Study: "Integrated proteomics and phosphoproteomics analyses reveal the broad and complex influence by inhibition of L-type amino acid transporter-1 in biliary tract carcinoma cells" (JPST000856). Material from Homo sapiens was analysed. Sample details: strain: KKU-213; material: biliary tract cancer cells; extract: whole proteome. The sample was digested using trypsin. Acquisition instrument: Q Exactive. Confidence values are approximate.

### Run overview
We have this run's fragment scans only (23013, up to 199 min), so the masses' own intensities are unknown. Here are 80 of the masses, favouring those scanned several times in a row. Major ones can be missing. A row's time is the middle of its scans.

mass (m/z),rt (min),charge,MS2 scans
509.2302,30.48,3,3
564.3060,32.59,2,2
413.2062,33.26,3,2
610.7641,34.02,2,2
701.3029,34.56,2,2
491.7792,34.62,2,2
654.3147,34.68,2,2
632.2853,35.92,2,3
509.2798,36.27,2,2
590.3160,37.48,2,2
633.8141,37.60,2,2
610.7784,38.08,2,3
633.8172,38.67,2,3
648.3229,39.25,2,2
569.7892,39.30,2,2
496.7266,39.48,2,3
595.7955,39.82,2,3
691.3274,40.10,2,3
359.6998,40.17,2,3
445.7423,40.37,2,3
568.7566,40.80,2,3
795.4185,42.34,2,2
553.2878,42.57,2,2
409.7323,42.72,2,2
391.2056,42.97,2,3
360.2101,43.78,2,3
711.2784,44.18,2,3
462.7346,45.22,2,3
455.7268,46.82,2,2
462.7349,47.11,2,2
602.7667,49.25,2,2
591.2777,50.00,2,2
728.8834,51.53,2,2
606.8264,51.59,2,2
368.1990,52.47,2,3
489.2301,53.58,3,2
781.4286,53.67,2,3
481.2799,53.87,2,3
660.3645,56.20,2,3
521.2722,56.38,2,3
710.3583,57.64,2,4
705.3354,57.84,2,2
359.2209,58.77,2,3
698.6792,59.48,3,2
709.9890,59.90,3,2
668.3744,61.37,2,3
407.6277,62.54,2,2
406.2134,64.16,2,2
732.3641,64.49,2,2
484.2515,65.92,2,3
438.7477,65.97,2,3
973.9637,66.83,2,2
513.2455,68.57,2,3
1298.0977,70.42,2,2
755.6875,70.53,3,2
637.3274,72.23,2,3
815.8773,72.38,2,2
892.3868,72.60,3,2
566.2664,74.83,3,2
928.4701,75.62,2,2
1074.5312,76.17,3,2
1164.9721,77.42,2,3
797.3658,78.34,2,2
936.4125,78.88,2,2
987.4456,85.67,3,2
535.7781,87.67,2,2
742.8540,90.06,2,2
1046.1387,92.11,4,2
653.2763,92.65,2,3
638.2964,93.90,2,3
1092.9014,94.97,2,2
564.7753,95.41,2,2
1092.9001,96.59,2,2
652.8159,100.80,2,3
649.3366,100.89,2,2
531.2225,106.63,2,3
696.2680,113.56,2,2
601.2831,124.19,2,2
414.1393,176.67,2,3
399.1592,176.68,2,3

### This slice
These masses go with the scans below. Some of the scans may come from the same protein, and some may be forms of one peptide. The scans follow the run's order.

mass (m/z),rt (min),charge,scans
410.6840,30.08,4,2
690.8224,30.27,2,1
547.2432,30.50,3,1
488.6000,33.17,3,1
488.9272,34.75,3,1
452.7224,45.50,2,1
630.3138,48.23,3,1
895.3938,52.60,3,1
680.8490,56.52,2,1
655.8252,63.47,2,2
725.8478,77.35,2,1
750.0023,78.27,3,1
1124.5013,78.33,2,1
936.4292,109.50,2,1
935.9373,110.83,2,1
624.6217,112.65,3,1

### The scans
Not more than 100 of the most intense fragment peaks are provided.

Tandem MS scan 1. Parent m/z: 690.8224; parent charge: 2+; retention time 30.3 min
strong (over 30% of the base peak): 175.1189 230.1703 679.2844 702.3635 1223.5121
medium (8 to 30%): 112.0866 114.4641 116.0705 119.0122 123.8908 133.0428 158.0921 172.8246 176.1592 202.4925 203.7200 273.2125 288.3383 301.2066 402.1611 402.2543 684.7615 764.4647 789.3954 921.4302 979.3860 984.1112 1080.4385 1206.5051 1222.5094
Annotation: 175.1189 is y1 | 679.2844 is y5 | 979.3860 is y8 | 1080.4385 is y9 | 301.2066 is b1 | 402.2543 is b2 | 702.3635 is b5 | 789.3954 is b6 | 158.0921 is y1-17 | 273.2125 is a1 | 402.1611 is internal TGQD | 112.0866 is R-17 immonium | 133.0428 is C(cam) immonium | 230.1703 is whole tag
Sequence: [TMT6plex]-ATGQDSC[Carbamidomethyl]QER [firm, 99%]
From: Serine/threonine-protein kinase haspin (HASPIN, Q8TF76)

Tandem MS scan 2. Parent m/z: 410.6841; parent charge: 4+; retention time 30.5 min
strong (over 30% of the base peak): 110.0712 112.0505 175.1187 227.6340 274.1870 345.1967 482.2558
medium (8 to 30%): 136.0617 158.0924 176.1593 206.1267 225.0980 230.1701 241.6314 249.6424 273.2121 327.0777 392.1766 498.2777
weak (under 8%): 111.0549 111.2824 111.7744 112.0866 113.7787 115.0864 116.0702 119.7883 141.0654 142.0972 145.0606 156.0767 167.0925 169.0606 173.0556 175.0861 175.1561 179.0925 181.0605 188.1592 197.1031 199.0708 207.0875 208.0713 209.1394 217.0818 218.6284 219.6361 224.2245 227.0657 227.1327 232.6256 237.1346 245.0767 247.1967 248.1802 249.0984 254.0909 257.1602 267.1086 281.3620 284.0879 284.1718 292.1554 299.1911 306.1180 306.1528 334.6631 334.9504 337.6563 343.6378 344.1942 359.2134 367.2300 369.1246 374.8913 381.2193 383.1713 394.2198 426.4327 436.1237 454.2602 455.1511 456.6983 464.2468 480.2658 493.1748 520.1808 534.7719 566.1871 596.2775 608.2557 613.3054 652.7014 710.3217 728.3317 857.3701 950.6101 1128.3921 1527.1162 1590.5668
Annotation: 175.1187 is y1 | 274.1870 is y2 | 206.1267 is y3^2+ | 498.2777 is y4 | 249.6424 is y4^2+ | 613.3054 is y5 | 728.3317 is y6 | 857.3701 is y7 | 345.1967 is b1 | 482.2558 is b2 | 241.6314 is b2^2+ | 306.1528 is b3^2+ | 334.6631 is b4^2+ | 392.1766 is b5^2+ | 456.6983 is b6^2+ | 158.0924 is y1-17 | 257.1602 is y2-17 | 394.2198 is y3-17 | 480.2658 is y4-18 | 596.2775 is y5-17 | 710.3217 is y6-18 | 464.2468 is b2-18 | 232.6256 is b2-18^2+ | 383.1713 is b5-18^2+ | 454.2602 is a2 | 145.0606 is internal GD-28 | 173.0556 is internal GD | 197.1031 is internal SH-28 | 207.0875 is internal SH-18 | 209.1394 is internal HV-28 | 217.0818 is internal DE-28 | 225.0980 is internal SH | 227.0657 is internal DE-18 | 237.1346 is internal HV | 245.0767 is internal DE | 249.0984 is internal HE-18 | 267.1086 is internal HE | 455.1511 is internal DDSH | 110.0712 is H immonium | 112.0866 is R-17 immonium | 230.1701 is whole tag
Sequence: [TMT6plex]-N[Deamidated]HEGDEDDSHVR [firm, 99%]
From: E3 ubiquitin-protein ligase CHIP (STUB1, Q9UNE7)

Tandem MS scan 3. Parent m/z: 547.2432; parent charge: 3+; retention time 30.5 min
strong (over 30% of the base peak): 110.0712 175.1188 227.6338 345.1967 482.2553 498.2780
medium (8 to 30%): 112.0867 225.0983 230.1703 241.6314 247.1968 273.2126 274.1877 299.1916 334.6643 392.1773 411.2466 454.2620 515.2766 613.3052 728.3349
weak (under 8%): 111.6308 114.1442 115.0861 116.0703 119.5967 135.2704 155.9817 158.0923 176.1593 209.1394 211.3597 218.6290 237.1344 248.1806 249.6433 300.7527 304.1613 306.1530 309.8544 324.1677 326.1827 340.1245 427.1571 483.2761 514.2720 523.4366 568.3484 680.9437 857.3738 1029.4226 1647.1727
Same neutral mass as scan 2, at another charge and at about the same time. Shared peaks include scan 2's b5^2+, y1, y2, y4, y4^2+, y5, y6 and y7.
Annotation: 175.1188 is y1 | 274.1877 is y2 | 411.2466 is y3 | 498.2780 is y4 | 249.6433 is y4^2+ | 613.3052 is y5 | 728.3349 is y6 | 857.3738 is y7 | 1029.4226 is y9 | 345.1967 is b1 | 482.2553 is b2 | 241.6314 is b2^2+ | 306.1530 is b3^2+ | 334.6643 is b4^2+ | 392.1773 is b5^2+ | 158.0923 is y1-17 | 454.2620 is a2 | 209.1394 is internal HV-28 | 225.0983 is internal SH | 237.1344 is internal HV | 324.1677 is internal SHV | 340.1245 is internal DSH | 110.0712 is H immonium | 112.0867 is R-17 immonium | 230.1703 is whole tag
Sequence: [TMT6plex]-N[Deamidated]HEGDEDDSHVR [firm, 99%]
From: E3 ubiquitin-protein ligase CHIP (STUB1, Q9UNE7)

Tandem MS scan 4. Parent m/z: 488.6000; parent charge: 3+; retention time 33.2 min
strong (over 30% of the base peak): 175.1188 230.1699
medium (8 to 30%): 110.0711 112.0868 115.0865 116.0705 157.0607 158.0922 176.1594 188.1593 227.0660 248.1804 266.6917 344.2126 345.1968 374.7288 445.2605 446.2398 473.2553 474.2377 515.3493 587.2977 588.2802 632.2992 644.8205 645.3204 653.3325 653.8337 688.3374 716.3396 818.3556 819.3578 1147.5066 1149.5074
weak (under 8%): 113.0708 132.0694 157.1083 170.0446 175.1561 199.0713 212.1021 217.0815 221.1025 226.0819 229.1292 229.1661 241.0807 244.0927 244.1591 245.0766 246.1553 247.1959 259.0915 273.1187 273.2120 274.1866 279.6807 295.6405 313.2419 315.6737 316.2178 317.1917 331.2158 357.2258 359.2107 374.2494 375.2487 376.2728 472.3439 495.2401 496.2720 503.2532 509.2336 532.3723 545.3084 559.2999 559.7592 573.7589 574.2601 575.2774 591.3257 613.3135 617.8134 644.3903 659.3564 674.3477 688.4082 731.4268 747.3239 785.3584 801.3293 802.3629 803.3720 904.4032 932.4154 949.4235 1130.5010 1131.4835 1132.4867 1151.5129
Annotation: 175.1188 is y1 | 532.3723 is y2 | 266.6917 is y2^2+ | 331.2158 is y3^2+ | 374.7288 is y4^2+ | 496.2720 is y6^2+ | 344.2126 is b1 | 473.2553 is b2 | 587.2977 is b3 | 716.3396 is b4 | 803.3720 is b5 | 932.4154 is b6 | 157.1083 is y1-18 | 158.0922 is y1-17 | 515.3493 is y2-17 | 644.3903 is y3-17 | 731.4268 is y4-17 | 785.3584 is b5-18 | 316.2178 is a1 | 445.2605 is a2 | 559.2999 is a3 | 112.0868 is R-17 immonium | 230.1699 is whole tag
Sequence: [TMT6plex]-NENESEK[TMT6plex]R [firm, 99%]
From: Eukaryotic translation initiation factor 1A, Y-chromosomal (EIF1AY, O14602) (or a close relative)

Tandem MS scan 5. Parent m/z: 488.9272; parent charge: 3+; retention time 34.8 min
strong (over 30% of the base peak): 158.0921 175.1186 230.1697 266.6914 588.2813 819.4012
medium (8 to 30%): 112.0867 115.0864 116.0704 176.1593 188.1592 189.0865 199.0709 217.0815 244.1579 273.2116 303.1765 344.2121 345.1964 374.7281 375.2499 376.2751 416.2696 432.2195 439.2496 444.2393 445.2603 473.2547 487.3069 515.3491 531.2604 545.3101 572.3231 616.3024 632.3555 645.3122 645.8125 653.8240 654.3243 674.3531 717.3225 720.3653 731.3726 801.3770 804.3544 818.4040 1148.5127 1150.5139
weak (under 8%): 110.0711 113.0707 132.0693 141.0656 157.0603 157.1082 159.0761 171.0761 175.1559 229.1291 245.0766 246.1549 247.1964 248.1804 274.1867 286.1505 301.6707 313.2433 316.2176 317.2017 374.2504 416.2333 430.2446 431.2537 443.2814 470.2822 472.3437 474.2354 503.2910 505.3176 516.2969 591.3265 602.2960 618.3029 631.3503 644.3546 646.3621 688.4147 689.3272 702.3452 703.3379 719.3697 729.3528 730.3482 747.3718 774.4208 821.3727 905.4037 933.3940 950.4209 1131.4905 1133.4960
Against scan 4, the neutral mass is about 0.98 Da heavier. Recurring here: scan 4's b1, b2, y1, y2^2+ and y4^2+. Shifted by that mass: scan 4's b3 to 588.2813, b4 to 717.3225, b5 to 804.3544, b6 to 933.3940.
Annotation: 175.1186 is y1 | 266.6914 is y2^2+ | 374.7281 is y4^2+ | 439.2496 is y5^2+ | 344.2121 is b1 | 473.2547 is b2 | 588.2813 is b3 | 717.3225 is b4 | 804.3544 is b5 | 933.3940 is b6 | 157.1082 is y1-18 | 158.0921 is y1-17 | 515.3491 is y2-17 | 430.2446 is y5-18^2+ | 316.2176 is a1 | 445.2603 is a2 | 689.3272 is a4 | 905.4037 is a6 | 112.0867 is R-17 immonium | 230.1697 is whole tag
Sequence: [TMT6plex]-NEN[Deamidated]ESEK[TMT6plex]R [good, 90%]; else [TMT6plex]-N[Deamidated]ENESEK[TMT6plex]R [speculative, 10%]
From: Eukaryotic translation initiation factor 1A, Y-chromosomal (EIF1AY, O14602) (or a close relative)

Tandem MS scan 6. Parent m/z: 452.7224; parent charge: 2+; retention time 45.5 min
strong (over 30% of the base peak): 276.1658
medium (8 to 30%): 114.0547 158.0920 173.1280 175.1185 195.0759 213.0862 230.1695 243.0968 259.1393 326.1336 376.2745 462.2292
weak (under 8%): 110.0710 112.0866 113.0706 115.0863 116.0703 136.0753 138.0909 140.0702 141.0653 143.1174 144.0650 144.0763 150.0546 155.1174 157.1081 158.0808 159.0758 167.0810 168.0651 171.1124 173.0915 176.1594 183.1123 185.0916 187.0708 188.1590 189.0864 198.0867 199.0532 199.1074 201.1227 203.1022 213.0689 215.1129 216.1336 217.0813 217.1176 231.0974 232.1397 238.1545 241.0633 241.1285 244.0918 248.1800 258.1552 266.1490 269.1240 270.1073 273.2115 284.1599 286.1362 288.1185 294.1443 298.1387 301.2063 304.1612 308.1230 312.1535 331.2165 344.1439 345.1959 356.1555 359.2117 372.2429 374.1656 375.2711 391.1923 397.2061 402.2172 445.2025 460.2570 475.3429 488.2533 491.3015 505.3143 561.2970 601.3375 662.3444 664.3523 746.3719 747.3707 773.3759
Annotation: 175.1185 is y1 | 276.1658 is y2 | 391.1923 is y3 | 462.2292 is y4 | 561.2970 is y5 | 662.3444 is y6 | 114.0547 is b1 | 243.0968 is b2 | 344.1439 is b3 | 157.1081 is y1-18 | 158.0920 is y1-17 | 258.1552 is y2-18 | 259.1393 is y2-17 | 374.1656 is y3-17 | 445.2025 is y4-17 | 773.3759 is y7-18 | 326.1336 is b3-18 | 143.1174 is internal VA-28 | 159.0758 is internal AD-28 | 171.1124 is internal VA | 173.1280 is internal TV-28 | 183.1123 is internal TV-18 | 187.0708 is internal AD | 189.0864 is internal DT-28 | 201.1227 is internal TV | 203.1022 is internal ET-28 | 213.0862 is internal ET-18 | 217.0813 is internal DT | 231.0974 is internal ET | 270.1073 is internal ADT-18 | 286.1362 is internal VAD | 288.1185 is internal ADT | 112.0866 is R-17 immonium
Sequence: [Acetyl]-AETVADTR [firm, 99%]
From: Sorting nexin-3 (SNX3, O60493)

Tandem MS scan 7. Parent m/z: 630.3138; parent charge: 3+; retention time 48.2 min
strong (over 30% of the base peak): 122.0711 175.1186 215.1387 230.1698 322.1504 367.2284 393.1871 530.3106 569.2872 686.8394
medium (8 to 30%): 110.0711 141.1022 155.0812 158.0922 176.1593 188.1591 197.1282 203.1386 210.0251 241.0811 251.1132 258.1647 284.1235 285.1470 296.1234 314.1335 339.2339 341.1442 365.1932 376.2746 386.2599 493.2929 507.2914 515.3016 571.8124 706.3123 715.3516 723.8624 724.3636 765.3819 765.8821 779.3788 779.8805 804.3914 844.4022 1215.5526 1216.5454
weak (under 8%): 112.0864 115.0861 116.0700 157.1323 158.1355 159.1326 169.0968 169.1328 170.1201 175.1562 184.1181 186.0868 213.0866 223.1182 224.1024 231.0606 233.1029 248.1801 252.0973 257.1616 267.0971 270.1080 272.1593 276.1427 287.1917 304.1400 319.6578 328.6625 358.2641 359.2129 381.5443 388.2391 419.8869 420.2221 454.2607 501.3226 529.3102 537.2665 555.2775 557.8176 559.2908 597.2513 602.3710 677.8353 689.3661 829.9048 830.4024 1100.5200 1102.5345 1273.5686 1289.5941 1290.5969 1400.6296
Annotation: 203.1386 is y2 | 367.2284 is b1 | 184.1181 is b1^2+ | 454.2607 is b2 | 569.2872 is b3 | 285.1470 is b3^2+ | 328.6625 is b4^2+ | 507.2914 is b5^2+ | 571.8124 is b6^2+ | 686.8394 is b8^2+ | 715.3516 is b9^2+ | 779.3788 is b10^2+ | 276.1427 is b3-18^2+ | 319.6578 is b4-18^2+ | 677.8353 is b8-18^2+ | 339.2339 is a1 | 689.3661 is internal DSK[TMT6plex]E | 110.0711 is H immonium | 230.1698 is whole tag | 779.8805 is b10^2+ M+1
Sequence: [TMT6plex]-HSDSK[TMT6plex]EDDGQEIA [firm, 99%]
From: CD276 antigen (CD276, Q5ZPR3)

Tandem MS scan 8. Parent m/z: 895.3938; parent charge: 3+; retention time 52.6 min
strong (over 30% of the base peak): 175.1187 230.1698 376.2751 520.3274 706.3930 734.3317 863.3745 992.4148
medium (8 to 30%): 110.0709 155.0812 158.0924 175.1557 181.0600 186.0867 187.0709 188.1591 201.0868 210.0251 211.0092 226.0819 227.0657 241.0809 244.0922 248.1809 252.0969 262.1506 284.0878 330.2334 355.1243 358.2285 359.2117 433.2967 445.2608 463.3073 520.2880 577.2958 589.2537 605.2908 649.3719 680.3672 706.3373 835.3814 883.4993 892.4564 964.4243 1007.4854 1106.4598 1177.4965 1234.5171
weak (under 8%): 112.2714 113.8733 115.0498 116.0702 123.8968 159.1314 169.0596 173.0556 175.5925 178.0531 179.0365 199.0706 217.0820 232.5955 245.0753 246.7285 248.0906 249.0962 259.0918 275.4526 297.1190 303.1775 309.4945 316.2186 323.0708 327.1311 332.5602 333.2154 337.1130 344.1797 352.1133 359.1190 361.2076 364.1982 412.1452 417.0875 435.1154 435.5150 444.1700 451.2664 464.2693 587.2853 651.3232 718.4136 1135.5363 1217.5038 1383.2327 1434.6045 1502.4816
Annotation: 376.2751 is y1 | 463.3073 is y2 | 520.3274 is y3 | 649.3719 is y4 | 706.3930 is y5 | 892.4564 is y7 | 1007.4854 is y8 | 1135.5363 is y9 | 358.2285 is b1 | 445.2608 is b2 | 605.2908 is b3 | 734.3317 is b4 | 863.3745 is b5 | 992.4148 is b6 | 1106.4598 is b7 | 1177.4965 is b8 | 1234.5171 is b9 | 1434.6045 is b11 | 587.2853 is b3-18 | 330.2334 is a1 | 577.2958 is a3 | 706.3373 is a4 | 835.3814 is a5 | 964.4243 is a6 | 158.0924 is internal NA-28 | 169.0596 is internal GE-18 | 173.0556 is internal DG | 186.0867 is internal NA | 187.0709 is internal GE | 201.0868 is internal AE | 217.0820 is internal ED-28 | 226.0819 is internal EN-18 | 227.0657 is internal ED-18 | 241.0809 is internal EE-18 | 244.0922 is internal EN | 245.0753 is internal ED | 259.0918 is internal EE | 359.1190 is internal DQD | 444.1700 is internal EENA | 230.1698 is whole tag
Sequence: [TMT6plex]-QSC[Carbamidomethyl]EEENAGAEDQDGEGEGSK[TMT6plex] [firm, 99%]
From: CD276 antigen (CD276, Q5ZPR3)

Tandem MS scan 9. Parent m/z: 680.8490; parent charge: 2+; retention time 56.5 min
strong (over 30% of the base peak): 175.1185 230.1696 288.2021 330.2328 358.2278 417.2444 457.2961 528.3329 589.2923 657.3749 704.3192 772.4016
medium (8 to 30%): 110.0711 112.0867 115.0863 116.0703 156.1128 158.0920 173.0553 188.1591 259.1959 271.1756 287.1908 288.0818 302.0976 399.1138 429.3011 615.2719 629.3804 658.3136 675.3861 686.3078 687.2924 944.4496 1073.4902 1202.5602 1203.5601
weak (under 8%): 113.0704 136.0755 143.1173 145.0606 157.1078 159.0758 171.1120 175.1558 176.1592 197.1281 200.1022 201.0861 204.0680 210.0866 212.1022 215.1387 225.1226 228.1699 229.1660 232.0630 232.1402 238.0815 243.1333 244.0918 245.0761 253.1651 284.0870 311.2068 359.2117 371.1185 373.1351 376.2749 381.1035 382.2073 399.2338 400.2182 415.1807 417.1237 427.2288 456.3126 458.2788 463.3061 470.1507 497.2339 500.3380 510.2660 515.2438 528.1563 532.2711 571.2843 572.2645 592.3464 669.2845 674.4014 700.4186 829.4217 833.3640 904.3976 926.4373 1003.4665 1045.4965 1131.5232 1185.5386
Annotation: 175.1185 is y1 | 288.2021 is y2 | 417.2444 is y3 | 532.2711 is y4 | 589.2923 is y5 | 704.3192 is y6 | 833.3640 is y7 | 904.3976 is y8 | 1003.4665 is y9 | 287.1908 is b1 | 358.2278 is b2 | 457.2961 is b3 | 528.3329 is b4 | 657.3749 is b5 | 772.4016 is b6 | 829.4217 is b7 | 944.4496 is b8 | 1073.4902 is b9 | 157.1078 is y1-18 | 158.0920 is y1-17 | 271.1756 is y2-17 | 399.2338 is y3-18 | 400.2182 is y3-17 | 515.2438 is y4-17 | 571.2843 is y5-18 | 572.2645 is y5-17 | 686.3078 is y6-18 | 687.2924 is y6-17 | 926.4373 is b8-18 | 259.1959 is a1 | 330.2328 is a2 | 429.3011 is a3 | 500.3380 is a4 | 629.3804 is a5 | 1045.4965 is a9 | 143.1173 is internal AV-28 | 145.0606 is internal DG-28 | 171.1120 is internal AV | 173.0553 is internal DG | 201.0861 is internal AE | 215.1387 is internal EL-28 | 225.1226 is internal EL-18 | 243.1333 is internal EL | 245.0761 is internal ED | 284.0870 is internal EDG-18 | 288.0818 is internal DGD | 302.0976 is internal EDG | 373.1351 is internal AEDG | 415.1807 is internal VAED | 417.1237 is internal EDGD | 112.0867 is R-17 immonium | 230.1696 is whole tag
Sequence: [TMT6plex]-GAVAEDGDELR [firm, 99%]
From: DNA repair nuclease/redox regulator APEX1 (APEX1, P27695)

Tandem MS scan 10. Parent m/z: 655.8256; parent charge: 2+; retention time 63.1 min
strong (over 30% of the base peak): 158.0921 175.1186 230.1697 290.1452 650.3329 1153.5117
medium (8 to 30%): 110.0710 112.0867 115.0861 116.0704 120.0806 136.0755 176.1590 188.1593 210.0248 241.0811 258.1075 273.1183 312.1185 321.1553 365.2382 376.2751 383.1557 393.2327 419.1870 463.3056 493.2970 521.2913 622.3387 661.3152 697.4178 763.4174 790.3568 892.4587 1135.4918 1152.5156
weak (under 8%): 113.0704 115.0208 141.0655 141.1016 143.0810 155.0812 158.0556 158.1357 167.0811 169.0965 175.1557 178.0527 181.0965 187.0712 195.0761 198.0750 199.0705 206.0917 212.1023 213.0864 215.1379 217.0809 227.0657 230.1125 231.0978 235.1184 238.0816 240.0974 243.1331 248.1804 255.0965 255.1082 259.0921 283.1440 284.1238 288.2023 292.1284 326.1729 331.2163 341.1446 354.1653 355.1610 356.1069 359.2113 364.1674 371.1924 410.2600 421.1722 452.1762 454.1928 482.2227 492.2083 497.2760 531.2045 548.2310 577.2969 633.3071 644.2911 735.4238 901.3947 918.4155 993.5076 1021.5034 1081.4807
Annotation: 175.1186 is y1 | 290.1452 is y2 | 419.1870 is y3 | 548.2310 is y4 | 661.3152 is y5 | 790.3568 is y6 | 918.4155 is y7 | 393.2327 is b1 | 521.2913 is b2 | 650.3329 is b3 | 763.4174 is b4 | 892.4587 is b5 | 1021.5034 is b6 | 158.0921 is y1-17 | 273.1183 is y2-17 | 531.2045 is y4-17 | 644.2911 is y5-17 | 901.3947 is y7-17 | 633.3071 is b3-17 | 365.2382 is a1 | 493.2970 is a2 | 622.3387 is a3 | 735.4238 is a4 | 993.5076 is a6 | 215.1379 is internal EI-28 | 230.1125 is internal QE-28 | 231.0978 is internal EE-28 | 240.0974 is internal QE-18 | 241.0811 is internal EE-18 | 243.1331 is internal EI | 258.1075 is internal QE | 259.0921 is internal EE | 371.1924 is internal QEI | 112.0867 is R-17 immonium | 136.0755 is Y immonium | 230.1697 is whole tag
Sequence: [TMT6plex]-YQEIEEDR [firm, 99%]
From: Coiled-coil domain-containing protein 9 (CCDC9, Q9Y3X0)

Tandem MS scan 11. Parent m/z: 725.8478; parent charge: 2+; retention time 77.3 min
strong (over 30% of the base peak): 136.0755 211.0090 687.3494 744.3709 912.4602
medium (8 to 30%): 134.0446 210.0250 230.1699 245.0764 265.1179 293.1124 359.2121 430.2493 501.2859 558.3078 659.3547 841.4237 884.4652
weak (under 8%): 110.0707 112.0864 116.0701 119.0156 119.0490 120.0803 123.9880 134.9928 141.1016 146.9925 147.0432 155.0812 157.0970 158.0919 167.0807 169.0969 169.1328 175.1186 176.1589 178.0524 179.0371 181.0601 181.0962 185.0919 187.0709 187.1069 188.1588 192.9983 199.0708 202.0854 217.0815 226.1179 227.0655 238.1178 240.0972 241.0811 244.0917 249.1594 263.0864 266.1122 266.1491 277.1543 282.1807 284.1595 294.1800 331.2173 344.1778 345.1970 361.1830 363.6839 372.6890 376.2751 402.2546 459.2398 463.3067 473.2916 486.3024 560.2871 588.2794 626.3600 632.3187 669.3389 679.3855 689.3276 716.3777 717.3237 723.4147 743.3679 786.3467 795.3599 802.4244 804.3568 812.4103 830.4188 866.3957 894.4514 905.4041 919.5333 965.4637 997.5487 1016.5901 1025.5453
Annotation: 134.0446 is y1 | 263.0864 is y2 | 359.2121 is b1 | 430.2493 is b2 | 501.2859 is b3 | 558.3078 is b4 | 687.3494 is b5 | 744.3709 is b6 | 841.4237 is b7 | 912.4602 is b8 | 1025.5453 is b9 | 245.0764 is y2-18 | 669.3389 is b5-18 | 894.4514 is b8-18 | 331.2173 is a1 | 402.2546 is a2 | 473.2916 is a3 | 659.3547 is a5 | 716.3777 is a6 | 884.4652 is a8 | 997.5487 is a9 | 141.1016 is internal PA-28 | 155.0812 is internal GP | 169.0969 is internal PA | 187.0709 is internal GE | 226.1179 is internal GPA | 244.0917 is internal GEG | 249.1594 is internal LY-28 | 265.1179 is internal YE-28 | 277.1543 is internal LY | 282.1807 is internal PAL | 293.1124 is internal YE | 136.0755 is Y immonium | 230.1699 is whole tag
Sequence: [TMT6plex]-EAAGEGPALYED [firm, 99%]
From: DNA repair nuclease/redox regulator APEX1 (APEX1, P27695)

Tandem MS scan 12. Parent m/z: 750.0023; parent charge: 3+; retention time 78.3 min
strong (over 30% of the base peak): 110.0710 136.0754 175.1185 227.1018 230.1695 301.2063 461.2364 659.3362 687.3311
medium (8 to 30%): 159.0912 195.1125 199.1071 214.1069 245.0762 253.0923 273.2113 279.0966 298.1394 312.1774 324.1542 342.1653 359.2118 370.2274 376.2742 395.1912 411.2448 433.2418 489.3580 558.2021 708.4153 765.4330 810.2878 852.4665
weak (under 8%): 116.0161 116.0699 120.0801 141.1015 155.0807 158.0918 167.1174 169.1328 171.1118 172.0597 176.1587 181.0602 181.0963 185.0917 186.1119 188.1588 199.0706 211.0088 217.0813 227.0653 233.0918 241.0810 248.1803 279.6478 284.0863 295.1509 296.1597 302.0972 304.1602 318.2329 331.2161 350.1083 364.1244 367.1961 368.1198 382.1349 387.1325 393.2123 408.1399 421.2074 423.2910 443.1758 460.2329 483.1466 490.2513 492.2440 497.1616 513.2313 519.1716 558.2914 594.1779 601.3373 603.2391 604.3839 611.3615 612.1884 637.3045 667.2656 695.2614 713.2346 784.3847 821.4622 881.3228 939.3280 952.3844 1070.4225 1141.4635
Annotation: 513.2313 is y4 | 1070.4225 is y9 | 1141.4635 is y10 | 301.2063 is b1 | 461.2364 is b2 | 558.2914 is b3 | 687.3311 is b4 | 784.3847 is b5 | 273.2113 is a1 | 433.2418 is a2 | 659.3362 is a4 | 298.1394 is internal PEA | 324.1542 is internal PEP | 364.1244 is internal HDE-18 | 368.1198 is internal DDH | 382.1349 is internal HDE | 387.1325 is internal C[Carbamidomethyl]PE | 395.1912 is internal PPEA | 421.2074 is internal PEPP | 443.1758 is internal PTED | 483.1466 is internal DDHD | 492.2440 is internal PPPEA | 497.1616 is internal EDDH | 558.2021 is internal PTEDD | 695.2614 is internal PTEDDH | 110.0710 is H immonium | 230.1695 is whole tag
Sequence: [TMT6plex]-AC[Carbamidomethyl]PEPPPEAPTEDDHDEL [fair, 70%]; else something else [speculative, 30%]
From: Glucosidase 2 subunit beta (PRKCSH, P14314), if the peptide is right

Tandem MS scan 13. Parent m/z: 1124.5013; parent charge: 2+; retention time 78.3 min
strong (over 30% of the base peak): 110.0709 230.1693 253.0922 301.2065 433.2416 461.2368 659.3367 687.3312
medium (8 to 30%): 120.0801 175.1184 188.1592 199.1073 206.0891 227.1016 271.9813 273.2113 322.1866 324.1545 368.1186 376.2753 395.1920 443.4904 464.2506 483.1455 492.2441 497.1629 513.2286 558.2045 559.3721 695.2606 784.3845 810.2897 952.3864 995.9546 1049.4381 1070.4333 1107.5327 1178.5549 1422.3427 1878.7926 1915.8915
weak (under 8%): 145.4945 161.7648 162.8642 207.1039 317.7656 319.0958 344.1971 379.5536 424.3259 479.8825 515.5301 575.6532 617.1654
Annotation: 513.2286 is y4 | 1070.4333 is y9 | 301.2065 is b1 | 461.2368 is b2 | 687.3312 is b4 | 784.3845 is b5 | 1107.5327 is b8 | 273.2113 is a1 | 433.2416 is a2 | 659.3367 is a4 | 199.1073 is internal PT | 227.1016 is internal PE | 253.0922 is internal DH | 324.1545 is internal PEP | 368.1186 is internal DDH | 395.1920 is internal PPEA | 483.1455 is internal DDHD | 492.2441 is internal PPPEA | 497.1629 is internal EDDH | 558.2045 is internal PTEDD | 695.2606 is internal PTEDDH | 110.0709 is H immonium | 230.1693 is whole tag
Sequence: [TMT6plex]-AC[Carbamidomethyl]PEPPPEAPTEDDHDEL [good, 90%]
From: Glucosidase 2 subunit beta (PRKCSH, P14314)

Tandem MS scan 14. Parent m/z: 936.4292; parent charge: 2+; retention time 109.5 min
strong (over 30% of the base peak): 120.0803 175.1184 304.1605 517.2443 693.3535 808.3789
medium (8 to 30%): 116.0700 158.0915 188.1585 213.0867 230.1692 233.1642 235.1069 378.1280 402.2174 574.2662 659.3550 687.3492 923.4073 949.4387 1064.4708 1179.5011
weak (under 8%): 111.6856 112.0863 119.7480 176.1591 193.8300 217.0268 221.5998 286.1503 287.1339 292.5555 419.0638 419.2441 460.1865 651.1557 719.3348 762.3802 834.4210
Annotation: 175.1184 is y1 | 304.1605 is y2 | 693.3535 is y5 | 808.3789 is y6 | 923.4073 is y7 | 402.2174 is b2 | 517.2443 is b3 | 574.2662 is b4 | 687.3492 is b5 | 834.4210 is b6 | 949.4387 is b7 | 1064.4708 is b8 | 1179.5011 is b9 | 158.0915 is y1-17 | 286.1503 is y2-18 | 287.1339 is y2-17 | 659.3550 is a5 | 378.1280 is internal FDD | 112.0863 is R-17 immonium | 120.0803 is F immonium | 230.1692 is whole tag
Sequence: [TMT6plex]-GDDGIFDDN[Deamidated]FIEER [firm, 99%]
From: Sorting nexin-3 (SNX3, O60493)

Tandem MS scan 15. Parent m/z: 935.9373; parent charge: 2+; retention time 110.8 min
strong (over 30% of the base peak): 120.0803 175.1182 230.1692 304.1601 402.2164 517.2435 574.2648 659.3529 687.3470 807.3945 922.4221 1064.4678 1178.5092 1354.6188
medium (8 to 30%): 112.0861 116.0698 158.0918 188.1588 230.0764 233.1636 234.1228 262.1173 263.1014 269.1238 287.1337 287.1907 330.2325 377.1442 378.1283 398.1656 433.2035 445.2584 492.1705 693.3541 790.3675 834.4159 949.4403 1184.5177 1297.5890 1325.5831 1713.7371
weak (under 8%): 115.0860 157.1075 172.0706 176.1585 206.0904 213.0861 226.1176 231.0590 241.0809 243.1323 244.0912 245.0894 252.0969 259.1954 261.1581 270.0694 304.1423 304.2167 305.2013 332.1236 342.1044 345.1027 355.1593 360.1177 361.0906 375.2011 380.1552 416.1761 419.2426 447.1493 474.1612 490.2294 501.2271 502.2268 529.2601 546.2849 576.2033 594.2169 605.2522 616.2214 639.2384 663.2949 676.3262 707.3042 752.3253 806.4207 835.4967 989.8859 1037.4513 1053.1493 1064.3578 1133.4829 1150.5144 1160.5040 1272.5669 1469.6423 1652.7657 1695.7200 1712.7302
Compared with scan 14, the neutral mass is about 0.98 Da lighter. Recurring here: scan 14's b4, b5, b6, b7, b8, y1, y2 and y5. Shifted by that mass: scan 14's b9 to 1178.5092, y6 to 807.3945, y7 to 922.4221.
Annotation: 175.1182 is y1 | 304.1601 is y2 | 433.2035 is y3 | 546.2849 is y4 | 693.3541 is y5 | 807.3945 is y6 | 922.4221 is y7 | 1037.4513 is y8 | 1184.5177 is y9 | 1297.5890 is y10 | 1354.6188 is y11 | 1469.6423 is y12 | 287.1907 is b1 | 402.2164 is b2 | 517.2435 is b3 | 574.2648 is b4 | 687.3470 is b5 | 834.4159 is b6 | 949.4403 is b7 | 1064.4678 is b8 | 1178.5092 is b9 | 1325.5831 is b10 | 157.1075 is y1-18 | 158.0918 is y1-17 | 287.1337 is y2-17 | 416.1761 is y3-17 | 529.2601 is y4-17 | 676.3262 is y5-17 | 790.3675 is y6-17 | 1160.5040 is b9-18 | 259.1954 is a1 | 659.3529 is a5 | 806.4207 is a6 | 1150.5144 is a9 | 230.0764 is internal DN | 231.0590 is internal DD | 233.1636 is internal IF-28 | 234.1228 is internal NF-28 | 243.1323 is internal IE | 261.1581 is internal IF | 262.1173 is internal NF | 263.1014 is internal FD | 345.1027 is internal DDN | 375.2011 is internal NFI | 377.1442 is internal DNF | 378.1283 is internal FDD | 490.2294 is internal DNFI | 492.1705 is internal FDDN | 112.0861 is R-17 immonium | 120.0803 is F immonium | 230.1692 is whole tag
Sequence: [TMT6plex]-GDDGIFDDNFIEER [firm, 99%]
From: Sorting nexin-3 (SNX3, O60493)

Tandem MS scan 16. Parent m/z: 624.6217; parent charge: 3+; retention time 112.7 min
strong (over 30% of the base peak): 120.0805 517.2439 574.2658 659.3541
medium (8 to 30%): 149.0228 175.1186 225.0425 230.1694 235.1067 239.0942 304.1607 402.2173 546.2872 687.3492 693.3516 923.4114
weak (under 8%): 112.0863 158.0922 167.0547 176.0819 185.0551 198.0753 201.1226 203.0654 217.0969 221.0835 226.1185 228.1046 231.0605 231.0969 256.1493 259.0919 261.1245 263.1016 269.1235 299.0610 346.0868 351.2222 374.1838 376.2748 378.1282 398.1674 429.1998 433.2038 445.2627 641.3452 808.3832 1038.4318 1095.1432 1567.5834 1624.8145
Same neutral mass as scan 14, in a different charge state, but 3 min later. Shared peaks include scan 14's b3, b4, b5, y1, y2, y5, y6 and y7.
Annotation: 175.1186 is y1 | 304.1607 is y2 | 433.2038 is y3 | 546.2872 is y4 | 693.3516 is y5 | 808.3832 is y6 | 923.4114 is y7 | 1038.4318 is y8 | 402.2173 is b2 | 517.2439 is b3 | 574.2658 is b4 | 687.3492 is b5 | 158.0922 is y1-17 | 659.3541 is a5 | 203.0654 is internal DD-28 | 231.0605 is internal DD | 231.0969 is internal EE-28 | 235.1067 is internal FD-28 | 259.0919 is internal EE | 263.1016 is internal FD | 346.0868 is internal DDN[Deamidated] | 378.1282 is internal FDD | 112.0863 is R-17 immonium | 120.0805 is F immonium | 230.1694 is whole tag
Sequence: [TMT6plex]-GDDGIFDDN[Deamidated]FIEER [firm, 99%]
From: Sorting nexin-3 (SNX3, O60493)

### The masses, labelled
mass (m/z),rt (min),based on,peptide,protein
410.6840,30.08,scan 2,[TMT6plex]-N[Deamidated]HEGDEDDSHVR,STUB1
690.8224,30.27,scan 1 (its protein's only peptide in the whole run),[TMT6plex]-ATGQDSC[Carbamidomethyl]QER,HASPIN (rests on one peptide)
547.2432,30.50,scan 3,[TMT6plex]-N[Deamidated]HEGDEDDSHVR,STUB1
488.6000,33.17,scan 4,[TMT6plex]-NENESEK[TMT6plex]R,EIF1AY (or a close relative)
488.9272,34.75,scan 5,[TMT6plex]-NEN[Deamidated]ESEK[TMT6plex]R (site uncertain),EIF1AY (or a close relative)
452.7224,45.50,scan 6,[Acetyl]-AETVADTR,SNX3
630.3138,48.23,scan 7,[TMT6plex]-HSDSK[TMT6plex]EDDGQEIA,CD276
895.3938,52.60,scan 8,[TMT6plex]-QSC[Carbamidomethyl]EEENAGAEDQDGEGEGSK[TMT6plex],CD276
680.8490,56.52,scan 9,[TMT6plex]-GAVAEDGDELR,APEX1
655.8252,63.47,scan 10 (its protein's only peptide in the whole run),[TMT6plex]-YQEIEEDR,CCDC9 (rests on one peptide)
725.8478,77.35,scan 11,[TMT6plex]-EAAGEGPALYED,APEX1
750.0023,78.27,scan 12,[TMT6plex]-AC[Carbamidomethyl]PEPPPEAPTEDDHDEL (uncertain),"PRKCSH, if the peptide is right"
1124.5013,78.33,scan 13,[TMT6plex]-AC[Carbamidomethyl]PEPPPEAPTEDDHDEL,PRKCSH
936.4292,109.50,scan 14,[TMT6plex]-GDDGIFDDN[Deamidated]FIEER,SNX3
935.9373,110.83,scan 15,[TMT6plex]-GDDGIFDDNFIEER,SNX3
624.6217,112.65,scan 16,[TMT6plex]-GDDGIFDDN[Deamidated]FIEER,SNX3

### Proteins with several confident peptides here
- Scans 6, 14, 15 and 16: 2 peptides of Sorting nexin-3 (SNX3, O60493). These scans cover residues 2-9 and 105-118 of its 162 residues.
- Scans 7 and 8: 2 peptides of CD276 antigen (CD276, Q5ZPR3). These scans cover residues 494-514 and 522-534 of its 534 residues.
- Scans 9 and 11: 2 peptides of DNA repair nuclease/redox regulator APEX1 (APEX1, P27695). These scans cover residues 8-18 and 36-47 of its 318 residues.